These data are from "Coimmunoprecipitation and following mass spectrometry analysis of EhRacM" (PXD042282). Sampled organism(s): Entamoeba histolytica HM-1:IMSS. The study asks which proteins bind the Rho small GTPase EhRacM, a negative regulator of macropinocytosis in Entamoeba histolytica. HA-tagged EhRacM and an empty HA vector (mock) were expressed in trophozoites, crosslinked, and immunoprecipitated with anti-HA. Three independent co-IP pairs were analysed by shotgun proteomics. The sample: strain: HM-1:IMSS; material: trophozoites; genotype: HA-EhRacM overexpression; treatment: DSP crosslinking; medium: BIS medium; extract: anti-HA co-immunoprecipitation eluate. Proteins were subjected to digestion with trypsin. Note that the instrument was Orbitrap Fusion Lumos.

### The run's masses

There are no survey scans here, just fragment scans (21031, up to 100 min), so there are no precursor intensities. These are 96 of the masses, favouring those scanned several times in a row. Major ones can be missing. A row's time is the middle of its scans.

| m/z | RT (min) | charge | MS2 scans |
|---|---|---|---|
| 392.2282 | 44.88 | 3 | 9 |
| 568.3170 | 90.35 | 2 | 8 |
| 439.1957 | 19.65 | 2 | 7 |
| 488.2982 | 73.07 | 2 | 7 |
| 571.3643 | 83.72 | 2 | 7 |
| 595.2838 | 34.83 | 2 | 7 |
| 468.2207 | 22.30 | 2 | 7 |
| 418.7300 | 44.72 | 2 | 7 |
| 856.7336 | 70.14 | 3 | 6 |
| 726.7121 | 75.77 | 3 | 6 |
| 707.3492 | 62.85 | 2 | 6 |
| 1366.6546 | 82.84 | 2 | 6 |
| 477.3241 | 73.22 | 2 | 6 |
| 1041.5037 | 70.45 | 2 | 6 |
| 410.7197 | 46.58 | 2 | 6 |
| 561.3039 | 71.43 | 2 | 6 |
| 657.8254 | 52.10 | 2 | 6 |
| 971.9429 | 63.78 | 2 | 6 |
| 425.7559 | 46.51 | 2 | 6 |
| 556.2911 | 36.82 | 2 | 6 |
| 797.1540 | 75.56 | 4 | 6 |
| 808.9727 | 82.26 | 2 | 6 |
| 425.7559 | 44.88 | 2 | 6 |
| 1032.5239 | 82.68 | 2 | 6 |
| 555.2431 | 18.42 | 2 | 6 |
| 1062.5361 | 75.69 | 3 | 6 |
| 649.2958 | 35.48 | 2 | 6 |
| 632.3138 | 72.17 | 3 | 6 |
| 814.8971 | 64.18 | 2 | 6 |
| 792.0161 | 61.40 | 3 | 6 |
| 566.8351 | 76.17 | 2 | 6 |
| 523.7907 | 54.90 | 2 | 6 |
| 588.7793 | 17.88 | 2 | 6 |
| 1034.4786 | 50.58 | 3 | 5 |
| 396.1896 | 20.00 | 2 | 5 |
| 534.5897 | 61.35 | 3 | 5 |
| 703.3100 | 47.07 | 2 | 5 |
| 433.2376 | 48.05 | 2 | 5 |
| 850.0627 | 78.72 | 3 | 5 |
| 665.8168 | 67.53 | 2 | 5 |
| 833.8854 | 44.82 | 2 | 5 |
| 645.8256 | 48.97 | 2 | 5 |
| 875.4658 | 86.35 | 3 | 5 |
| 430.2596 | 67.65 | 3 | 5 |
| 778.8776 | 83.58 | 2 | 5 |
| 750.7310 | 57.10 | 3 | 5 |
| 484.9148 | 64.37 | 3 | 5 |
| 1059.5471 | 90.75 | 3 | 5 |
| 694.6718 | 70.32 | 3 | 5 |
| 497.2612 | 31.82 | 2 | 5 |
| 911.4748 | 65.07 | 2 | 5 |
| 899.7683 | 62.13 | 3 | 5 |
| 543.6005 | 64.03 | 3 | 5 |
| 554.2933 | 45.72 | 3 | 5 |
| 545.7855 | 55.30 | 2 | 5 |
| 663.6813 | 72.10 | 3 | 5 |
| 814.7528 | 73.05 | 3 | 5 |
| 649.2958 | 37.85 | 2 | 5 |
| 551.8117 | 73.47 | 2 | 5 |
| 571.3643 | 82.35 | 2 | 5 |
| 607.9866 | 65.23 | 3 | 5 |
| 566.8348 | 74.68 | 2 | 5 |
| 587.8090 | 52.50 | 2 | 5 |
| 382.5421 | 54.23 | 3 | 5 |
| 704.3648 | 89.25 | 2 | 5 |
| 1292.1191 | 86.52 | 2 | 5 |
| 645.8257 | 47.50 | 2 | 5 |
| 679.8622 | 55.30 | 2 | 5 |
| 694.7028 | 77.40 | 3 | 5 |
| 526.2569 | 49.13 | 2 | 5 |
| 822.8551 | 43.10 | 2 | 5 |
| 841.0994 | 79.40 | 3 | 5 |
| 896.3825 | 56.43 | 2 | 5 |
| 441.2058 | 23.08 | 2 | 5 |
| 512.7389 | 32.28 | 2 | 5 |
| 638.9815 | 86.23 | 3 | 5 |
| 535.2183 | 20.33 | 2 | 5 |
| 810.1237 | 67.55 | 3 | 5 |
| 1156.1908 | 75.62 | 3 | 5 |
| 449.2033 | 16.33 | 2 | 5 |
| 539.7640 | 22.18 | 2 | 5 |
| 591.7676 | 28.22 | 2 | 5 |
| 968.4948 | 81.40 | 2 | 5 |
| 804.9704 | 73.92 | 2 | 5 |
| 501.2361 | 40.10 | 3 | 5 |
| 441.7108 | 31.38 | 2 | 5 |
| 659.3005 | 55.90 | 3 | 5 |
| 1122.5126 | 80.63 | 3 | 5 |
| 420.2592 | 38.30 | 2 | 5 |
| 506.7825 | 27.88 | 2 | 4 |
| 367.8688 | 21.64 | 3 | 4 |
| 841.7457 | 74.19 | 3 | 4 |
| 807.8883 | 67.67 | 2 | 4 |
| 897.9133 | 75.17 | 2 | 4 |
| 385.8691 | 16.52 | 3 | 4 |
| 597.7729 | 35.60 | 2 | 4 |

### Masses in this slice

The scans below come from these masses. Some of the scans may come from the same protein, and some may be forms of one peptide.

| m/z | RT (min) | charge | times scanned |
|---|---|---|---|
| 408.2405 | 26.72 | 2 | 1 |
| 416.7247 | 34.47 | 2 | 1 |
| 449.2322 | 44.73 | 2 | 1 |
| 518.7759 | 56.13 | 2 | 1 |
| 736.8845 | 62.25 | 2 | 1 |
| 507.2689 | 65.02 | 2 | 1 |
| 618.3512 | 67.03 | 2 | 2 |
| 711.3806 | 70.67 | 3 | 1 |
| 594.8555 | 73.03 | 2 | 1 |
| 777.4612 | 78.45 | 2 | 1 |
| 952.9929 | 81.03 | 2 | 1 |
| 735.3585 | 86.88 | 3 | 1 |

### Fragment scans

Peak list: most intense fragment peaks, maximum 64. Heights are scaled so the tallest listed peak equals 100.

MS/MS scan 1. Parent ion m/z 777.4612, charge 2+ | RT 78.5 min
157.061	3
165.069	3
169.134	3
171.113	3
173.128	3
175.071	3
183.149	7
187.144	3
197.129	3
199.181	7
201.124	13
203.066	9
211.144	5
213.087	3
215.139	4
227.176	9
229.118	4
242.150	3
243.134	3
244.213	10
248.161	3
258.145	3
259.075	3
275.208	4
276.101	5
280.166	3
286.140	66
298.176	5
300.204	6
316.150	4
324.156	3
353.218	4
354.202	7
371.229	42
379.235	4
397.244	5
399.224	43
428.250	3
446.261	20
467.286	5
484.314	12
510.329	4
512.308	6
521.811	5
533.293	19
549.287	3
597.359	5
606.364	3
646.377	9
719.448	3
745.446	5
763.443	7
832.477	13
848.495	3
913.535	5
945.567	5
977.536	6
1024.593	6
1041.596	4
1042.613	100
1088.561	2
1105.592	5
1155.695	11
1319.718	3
Peak assignments:
248.161,y2 +TK
446.261,y4 +PT
533.293,y5 +S
646.377,y6 +I
745.446,y7 +V
832.477,y8 +S
945.567,y9 +L
1042.613,y10 +P
521.811,y10++
1155.695,y11 +I
171.113,b2 +LG
286.140,b3 +D
399.224,b4 +I
512.308,b5 +I
428.250,y4-H2O
258.145,a3
371.229,a4
484.314,a5
173.128,int. LS-CO
183.149,int. IP-CO
199.181,int. II-CO
201.124,int. LS
211.144,int. IP
227.176,int. II
229.118,int. DI
280.166,int. PLS-H2O
298.176,int. PLS
397.244,int. PLSV
510.329,int. PLSVI
597.359,int. PLSVIS
Putative peptide: LGDIIPLSVISPTTK
P(correct): 99%
From: rRNA biogenesis protein RRP5, putative (EHI_077270, C4M2T6)

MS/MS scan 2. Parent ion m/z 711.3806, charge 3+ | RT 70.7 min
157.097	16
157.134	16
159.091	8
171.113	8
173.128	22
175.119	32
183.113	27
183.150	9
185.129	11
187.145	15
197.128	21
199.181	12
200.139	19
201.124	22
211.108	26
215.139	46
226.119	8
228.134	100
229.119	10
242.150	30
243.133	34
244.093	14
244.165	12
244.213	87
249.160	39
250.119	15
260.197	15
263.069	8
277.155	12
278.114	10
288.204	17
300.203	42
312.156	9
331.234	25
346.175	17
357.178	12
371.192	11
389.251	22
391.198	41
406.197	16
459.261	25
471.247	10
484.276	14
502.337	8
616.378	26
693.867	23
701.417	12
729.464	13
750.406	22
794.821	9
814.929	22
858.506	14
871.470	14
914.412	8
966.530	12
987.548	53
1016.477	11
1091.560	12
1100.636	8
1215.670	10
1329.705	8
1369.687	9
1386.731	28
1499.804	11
Peak assignments:
389.251,y3 +NKK
502.337,y4 +I
616.378,y5 +N
729.464,y6 +I
858.506,y7 +E
987.548,y8 +E
1100.636,y9 +I
1329.705,y11 +DN
1386.731,y12 +G
693.867,y12++
1499.804,y13 +I
750.406,y13++
814.929,y14++ +E
871.470,y15++ +I
228.134,b2 +LN
391.198,b3 +Y
1369.687,y12-NH3
211.108,b2-NH3
200.139,a2
357.178,int. NIE
406.197,int. YIE
Putative peptide: LNYIEIGDNIEEININKK
P(correct): 99%
From: rRNA biogenesis protein RRP5, putative (EHI_077270, C4M2T6)

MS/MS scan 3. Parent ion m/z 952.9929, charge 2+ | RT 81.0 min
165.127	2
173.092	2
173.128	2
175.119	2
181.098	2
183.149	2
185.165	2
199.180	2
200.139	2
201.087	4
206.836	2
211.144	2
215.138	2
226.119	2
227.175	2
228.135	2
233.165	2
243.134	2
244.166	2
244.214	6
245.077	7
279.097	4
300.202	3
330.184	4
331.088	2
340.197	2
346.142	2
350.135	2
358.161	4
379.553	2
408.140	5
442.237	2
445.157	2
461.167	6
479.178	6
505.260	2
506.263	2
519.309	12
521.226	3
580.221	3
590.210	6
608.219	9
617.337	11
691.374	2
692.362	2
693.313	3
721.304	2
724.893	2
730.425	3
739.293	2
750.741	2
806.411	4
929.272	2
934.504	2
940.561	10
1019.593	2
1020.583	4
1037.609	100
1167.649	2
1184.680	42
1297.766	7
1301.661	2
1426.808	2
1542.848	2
Peak assignments:
175.119,y1 +R
617.337,y6
730.425,y7 +I
940.561,y9 +PL
1037.609,y10 +P
519.309,y10++
1184.680,y11 +F
1297.766,y12 +I
1426.808,y13 +E
201.087,b2 +EA
479.178,b4 +YD
608.219,b5 +E
721.304,b6 +I
1019.593,y10-H2O
1020.583,y10-NH3
1167.649,y11-NH3
346.142,b3-H2O
461.167,b4-H2O
590.210,b5-H2O
173.092,a2
580.221,a5
693.313,a6
183.149,int. PL-CO
199.180,int. LI-CO
200.139,int. VQ-CO
211.144,int. PL
215.138,int. EI-CO
227.175,int. LI
228.135,int. VQ
243.134,int. EI
245.077,int. DE
279.097,int. YD
350.135,int. AYD
358.161,int. DEI
408.140,int. YDE
521.226,int. YDEI
Putative peptide: EAYDEIFPPLIGGVQTR
P(correct): 99%
From: rRNA biogenesis protein RRP5, putative (EHI_077270, C4M2T6)

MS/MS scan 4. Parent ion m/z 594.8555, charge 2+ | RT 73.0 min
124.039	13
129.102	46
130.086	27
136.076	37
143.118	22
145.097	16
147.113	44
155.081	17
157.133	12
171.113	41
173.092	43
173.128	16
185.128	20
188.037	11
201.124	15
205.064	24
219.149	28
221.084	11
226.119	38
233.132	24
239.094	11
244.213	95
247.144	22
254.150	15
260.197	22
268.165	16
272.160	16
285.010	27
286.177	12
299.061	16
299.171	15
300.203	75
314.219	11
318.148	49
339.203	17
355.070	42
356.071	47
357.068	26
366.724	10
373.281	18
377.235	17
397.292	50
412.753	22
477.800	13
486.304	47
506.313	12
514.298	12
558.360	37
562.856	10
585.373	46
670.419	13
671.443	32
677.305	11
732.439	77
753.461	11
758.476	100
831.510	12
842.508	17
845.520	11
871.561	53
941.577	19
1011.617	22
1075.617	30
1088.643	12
Peak assignments:
147.113,y1 +K
260.197,y2 +L
373.281,y3 +L
558.360,y5 +GQ
671.443,y6 +I
758.476,y7 +S
871.561,y8 +I
1075.617,y10 +GM[Oxidation]
171.113,b2 +IG
318.148,b3 +M[Oxidation]
129.102,y1-H2O
130.086,y1-NH3
1011.617,y10-CH4SO
254.150,b3-CH4SO
143.118,a2
562.856,precursor-CH4SO++
299.171,int. IGQ
Putative peptide: IGM[Oxidation]ISIGQLLK
P(correct): 99%
From: rRNA biogenesis protein RRP5, putative (EHI_077270, C4M2T6)

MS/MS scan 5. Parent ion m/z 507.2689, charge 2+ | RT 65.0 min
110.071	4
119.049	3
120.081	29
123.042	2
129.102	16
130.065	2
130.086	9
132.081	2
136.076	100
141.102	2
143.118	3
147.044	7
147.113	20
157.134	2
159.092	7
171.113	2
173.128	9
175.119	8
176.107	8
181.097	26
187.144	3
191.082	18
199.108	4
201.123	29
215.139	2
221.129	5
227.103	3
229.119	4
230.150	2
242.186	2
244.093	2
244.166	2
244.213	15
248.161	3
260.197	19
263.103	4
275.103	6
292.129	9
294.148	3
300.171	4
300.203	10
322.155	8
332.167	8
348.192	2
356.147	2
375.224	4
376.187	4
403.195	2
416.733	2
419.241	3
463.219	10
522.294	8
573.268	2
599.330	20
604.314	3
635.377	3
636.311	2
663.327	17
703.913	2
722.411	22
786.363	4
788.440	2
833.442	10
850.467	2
Peak assignments:
147.113,y1 +K
260.197,y2 +I
375.224,y3 +D
522.294,y4 +F
635.377,y5 +I
722.411,y6 +S
850.467,y7 +Q
292.129,b2 +YQ
129.102,y1-H2O
130.086,y1-NH3
242.186,y2-H2O
833.442,y7-NH3
416.733,y7-H2O++
275.103,b2-NH3
173.128,int. SI-CO
201.123,int. SI
229.119,int. DI
263.103,int. FD
348.192,int. SIF
376.187,int. IFD
463.219,int. SIFD
120.081,imm(F)
136.076,imm(Y)
Putative peptide: YQSIFDIK
P(correct): 99%
From: rRNA biogenesis protein RRP5, putative (EHI_077270, C4M2T6)

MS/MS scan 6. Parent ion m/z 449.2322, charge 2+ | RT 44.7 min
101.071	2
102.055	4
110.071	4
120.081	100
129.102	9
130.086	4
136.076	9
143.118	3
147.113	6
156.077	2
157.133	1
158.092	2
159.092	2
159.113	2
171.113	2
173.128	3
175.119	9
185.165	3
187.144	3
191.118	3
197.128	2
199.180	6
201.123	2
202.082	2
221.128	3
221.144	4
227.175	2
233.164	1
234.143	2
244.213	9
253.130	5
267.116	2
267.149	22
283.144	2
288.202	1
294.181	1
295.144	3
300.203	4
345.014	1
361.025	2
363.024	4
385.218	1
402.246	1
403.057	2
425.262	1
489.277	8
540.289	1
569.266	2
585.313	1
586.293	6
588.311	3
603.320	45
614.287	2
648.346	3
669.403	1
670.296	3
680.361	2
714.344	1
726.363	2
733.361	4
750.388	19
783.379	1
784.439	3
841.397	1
Peak assignments:
175.119,y1 +R
288.202,y2 +I
402.246,y3 +N
489.277,y4 +S
603.320,y5 +N
750.388,y6 +F
295.144,b2 +FF
158.092,y1-NH3
385.218,y3-NH3
585.313,y5-H2O
586.293,y5-NH3
733.361,y6-NH3
267.149,a2
202.082,int. NS
120.081,imm(F)
Putative peptide: FFNSNIR
P(correct): 99%
From: rRNA biogenesis protein RRP5, putative (EHI_077270, C4M2T6)

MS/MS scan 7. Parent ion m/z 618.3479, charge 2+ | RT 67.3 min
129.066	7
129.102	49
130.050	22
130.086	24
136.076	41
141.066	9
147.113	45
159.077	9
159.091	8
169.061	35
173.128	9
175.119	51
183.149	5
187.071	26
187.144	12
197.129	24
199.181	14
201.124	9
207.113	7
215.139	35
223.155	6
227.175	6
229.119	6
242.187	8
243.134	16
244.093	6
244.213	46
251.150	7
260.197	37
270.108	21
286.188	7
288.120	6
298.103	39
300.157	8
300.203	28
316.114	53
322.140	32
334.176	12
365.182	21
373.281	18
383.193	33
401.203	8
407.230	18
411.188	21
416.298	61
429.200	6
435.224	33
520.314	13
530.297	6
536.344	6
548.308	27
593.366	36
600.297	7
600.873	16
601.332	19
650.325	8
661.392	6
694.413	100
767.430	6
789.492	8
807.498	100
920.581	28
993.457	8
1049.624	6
Peak assignments:
147.113,y1 +K
260.197,y2 +I
373.281,y3 +I
536.344,y4 +Y
593.366,y5 +G
694.413,y6 +T
807.498,y7 +L
920.581,y8 +I
1049.624,y9 +E
187.071,b2 +EG
316.114,b3 +E
429.200,b4 +I
129.102,y1-H2O
130.086,y1-NH3
242.187,y2-H2O
789.492,y7-H2O
169.061,b2-H2O
298.103,b3-H2O
411.188,b4-H2O
159.077,a2
288.120,a3
401.203,a4
187.144,int. LT-CO
197.129,int. LT-H2O
199.181,int. IL-CO
215.139,int. LT
227.175,int. IL
243.134,int. EI
300.157,int. GEI
322.140,int. TGY
334.176,int. GYI
435.224,int. LTGY
136.076,imm(Y)
Putative peptide: EGEILTGYIIK
P(correct): 99%
From: rRNA biogenesis protein RRP5, putative (EHI_077270, C4M2T6)

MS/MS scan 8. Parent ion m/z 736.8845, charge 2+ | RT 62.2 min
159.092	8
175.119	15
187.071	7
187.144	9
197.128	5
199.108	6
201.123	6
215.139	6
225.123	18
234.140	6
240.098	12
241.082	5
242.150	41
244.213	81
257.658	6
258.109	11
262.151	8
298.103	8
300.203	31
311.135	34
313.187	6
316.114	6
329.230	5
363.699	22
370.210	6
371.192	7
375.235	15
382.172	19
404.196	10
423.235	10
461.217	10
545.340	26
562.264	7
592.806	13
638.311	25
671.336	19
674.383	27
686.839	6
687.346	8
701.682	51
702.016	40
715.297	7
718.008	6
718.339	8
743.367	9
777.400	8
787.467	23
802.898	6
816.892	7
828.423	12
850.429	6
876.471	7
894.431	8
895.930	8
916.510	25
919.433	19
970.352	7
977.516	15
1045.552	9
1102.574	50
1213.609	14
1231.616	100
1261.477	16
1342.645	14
Peak assignments:
175.119,y1 +R
262.151,y2 +S
375.235,y3 +I
545.340,y5 +GI
674.383,y6 +E
787.467,y7 +I
916.510,y8 +E
1045.552,y9 +E
1102.574,y10 +G
1231.616,y11 +E
242.150,b2 +IQ
371.192,b3 +E
1213.609,y11-H2O
1342.645,y12-NH3
671.336,y12-H2O++
225.123,b2-NH3
298.103,int. EGE-H2O
316.114,int. EGE
Putative peptide: IQEGEEIEGIISR
P(correct): 99%
From: rRNA biogenesis protein RRP5, putative (EHI_077270, C4M2T6)

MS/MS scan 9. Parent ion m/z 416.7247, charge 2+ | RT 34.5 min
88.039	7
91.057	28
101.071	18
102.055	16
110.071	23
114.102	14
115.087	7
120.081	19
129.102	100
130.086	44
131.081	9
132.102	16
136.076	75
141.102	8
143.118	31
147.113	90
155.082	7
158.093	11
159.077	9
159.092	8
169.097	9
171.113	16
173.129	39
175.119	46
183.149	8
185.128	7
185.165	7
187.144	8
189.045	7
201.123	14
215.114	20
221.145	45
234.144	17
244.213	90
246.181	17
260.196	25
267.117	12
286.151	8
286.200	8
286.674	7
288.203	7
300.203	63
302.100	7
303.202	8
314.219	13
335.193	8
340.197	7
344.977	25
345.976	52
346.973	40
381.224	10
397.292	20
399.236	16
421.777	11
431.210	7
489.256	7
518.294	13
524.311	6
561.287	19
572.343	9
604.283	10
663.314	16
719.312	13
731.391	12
Peak assignments:
147.113,y1 +K
260.196,y2 +I
561.287,y5 +EGD
731.391,y7 +GI
159.077,b2 +TG
129.102,y1-H2O
130.086,y1-NH3
131.081,a2
88.039,imm(D)
102.055,imm(E)
Putative peptide: TGIEGDIK
P(correct): 98%
From: rRNA biogenesis protein RRP5, putative (EHI_077270, C4M2T6)

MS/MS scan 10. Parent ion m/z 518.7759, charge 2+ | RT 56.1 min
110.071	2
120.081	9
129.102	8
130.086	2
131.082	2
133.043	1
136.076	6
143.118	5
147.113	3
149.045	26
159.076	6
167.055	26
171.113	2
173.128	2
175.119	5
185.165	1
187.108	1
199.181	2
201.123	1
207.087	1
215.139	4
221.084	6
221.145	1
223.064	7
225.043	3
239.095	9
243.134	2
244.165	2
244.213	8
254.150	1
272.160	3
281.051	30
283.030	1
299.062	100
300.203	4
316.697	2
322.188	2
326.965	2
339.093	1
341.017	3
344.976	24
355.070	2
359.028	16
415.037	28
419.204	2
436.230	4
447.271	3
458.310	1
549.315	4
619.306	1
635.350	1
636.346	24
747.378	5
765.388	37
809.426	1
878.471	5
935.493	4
Peak assignments:
175.119,y1 +R
322.188,y2 +F
436.230,y3 +N
549.315,y4 +I
636.346,y5 +S
765.388,y6 +E
878.471,y7 +I
935.493,y8 +G
159.076,b2 +TG
272.160,b3 +I
419.204,y3-NH3
747.378,y6-H2O
254.150,b3-H2O
131.082,a2
244.165,a3
120.081,imm(F)
Putative peptide: TGIESINFR
P(correct): 99%
From: rRNA biogenesis protein RRP5, putative (EHI_077270, C4M2T6)

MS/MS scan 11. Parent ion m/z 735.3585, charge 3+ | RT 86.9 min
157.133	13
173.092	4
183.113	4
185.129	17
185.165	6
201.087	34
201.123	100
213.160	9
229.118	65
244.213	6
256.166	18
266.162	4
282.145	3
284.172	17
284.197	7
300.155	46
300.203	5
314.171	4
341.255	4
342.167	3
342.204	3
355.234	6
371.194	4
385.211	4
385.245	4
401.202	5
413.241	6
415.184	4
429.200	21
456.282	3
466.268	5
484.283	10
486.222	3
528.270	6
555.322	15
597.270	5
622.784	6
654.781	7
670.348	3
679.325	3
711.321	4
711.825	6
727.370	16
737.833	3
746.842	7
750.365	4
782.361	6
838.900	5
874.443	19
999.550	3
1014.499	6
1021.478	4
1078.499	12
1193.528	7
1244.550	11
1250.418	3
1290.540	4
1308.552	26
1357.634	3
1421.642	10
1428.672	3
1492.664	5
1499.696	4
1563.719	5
Peak assignments:
284.172,y2 +HK
484.283,y4 +SI
555.322,y5 +A
670.348,y6 +D
727.370,y7 +G
874.443,y8 +F
1021.478,y9 +M[Oxidation]
1078.499,y10 +G
229.118,b2 +DL
300.155,b3 +A
429.200,b4 +E
528.270,b5 +V
266.162,y2-H2O
1014.499,y10-CH4SO
1290.540,y12-NH3
737.833,y14-NH3++
282.145,b3-H2O
201.123,a2
401.202,a4
157.133,int. LA-CO
173.092,int. AE-CO
185.129,int. LA
185.165,int. VL-CO
201.087,int. AE
213.160,int. VL
256.166,int. LAA
284.197,int. VLA
314.171,int. LAE
342.204,int. EVL
355.234,int. VLAA
371.194,int. AAID
413.241,int. LAEV
Putative peptide: DLAEVLAAIDNGM[Oxidation]FGDASIHK with an M+1 precursor
P(correct): 90%
From: Alpha-1,4 glucan phosphorylase (EHI_138380, C4M3I0)

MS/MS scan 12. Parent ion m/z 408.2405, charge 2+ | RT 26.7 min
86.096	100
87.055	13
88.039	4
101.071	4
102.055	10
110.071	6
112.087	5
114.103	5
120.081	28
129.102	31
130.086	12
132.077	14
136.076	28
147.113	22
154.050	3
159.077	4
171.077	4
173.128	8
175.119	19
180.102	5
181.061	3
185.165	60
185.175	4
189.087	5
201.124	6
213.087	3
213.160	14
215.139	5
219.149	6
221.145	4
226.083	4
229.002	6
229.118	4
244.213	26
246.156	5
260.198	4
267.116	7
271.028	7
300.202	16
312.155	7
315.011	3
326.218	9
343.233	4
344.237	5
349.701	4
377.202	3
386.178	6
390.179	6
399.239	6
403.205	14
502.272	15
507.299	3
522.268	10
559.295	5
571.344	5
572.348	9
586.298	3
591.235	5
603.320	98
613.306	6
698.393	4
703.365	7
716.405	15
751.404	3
Peak assignments:
175.119,y1 +R
403.205,y3 +NN
502.272,y4 +V
603.320,y5 +T
716.405,y6 +L
213.160,b2 +VL
386.178,y3-NH3
586.298,y5-NH3
698.393,y6-H2O
349.701,y6-H2O++
185.165,a2
399.239,precursor-H2O++
173.128,int. TV-CO
201.124,int. TV
215.139,int. LT
86.096,imm(L/I)
87.055,imm(N)
112.087,imm(R-NH3)
Putative peptide: VLTVNNR
P(correct): 99%
From: rRNA biogenesis protein RRP5, putative (EHI_077270, C4M2T6)

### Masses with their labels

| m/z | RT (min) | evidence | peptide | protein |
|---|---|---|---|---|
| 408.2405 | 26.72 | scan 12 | VLTVNNR | rRNA biogenesis protein RRP5, putative (C4M2T6) |
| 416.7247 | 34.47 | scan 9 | TGIEGDIK | rRNA biogenesis protein RRP5, putative (C4M2T6) |
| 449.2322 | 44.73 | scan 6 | FFNSNIR | rRNA biogenesis protein RRP5, putative (C4M2T6) |
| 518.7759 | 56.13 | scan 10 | TGIESINFR | rRNA biogenesis protein RRP5, putative (C4M2T6) |
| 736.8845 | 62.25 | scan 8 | IQEGEEIEGIISR | rRNA biogenesis protein RRP5, putative (C4M2T6) |
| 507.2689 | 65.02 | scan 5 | YQSIFDIK | rRNA biogenesis protein RRP5, putative (C4M2T6) |
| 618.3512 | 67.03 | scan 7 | EGEILTGYIIK | rRNA biogenesis protein RRP5, putative (C4M2T6) |
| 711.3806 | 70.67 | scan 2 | LNYIEIGDNIEEININKK | rRNA biogenesis protein RRP5, putative (C4M2T6) |
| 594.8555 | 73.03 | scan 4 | IGM[Oxidation]ISIGQLLK | rRNA biogenesis protein RRP5, putative (C4M2T6) |
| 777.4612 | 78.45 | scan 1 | LGDIIPLSVISPTTK | rRNA biogenesis protein RRP5, putative (C4M2T6) |
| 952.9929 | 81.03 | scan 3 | EAYDEIFPPLIGGVQTR | rRNA biogenesis protein RRP5, putative (C4M2T6) |
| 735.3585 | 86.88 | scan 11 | DLAEVLAAIDNGM[Oxidation]FGDASIHK with an M+1 precursor | Alpha-1,4 glucan phosphorylase (C4M3I0) |

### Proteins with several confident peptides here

- Scans 1, 2, 3, 4, 5, 6, 7, 8, 9, 10 and 12: 11 peptides of rRNA biogenesis protein RRP5, putative (EHI_077270, C4M2T6). These scans cover residues 93-107, 389-396, 452-458, 525-535, 783-790, 990-1002, 1020-1037, 1143-1159, 1168-1178, 1275-1281 and 1489-1497 of its 1710 residues.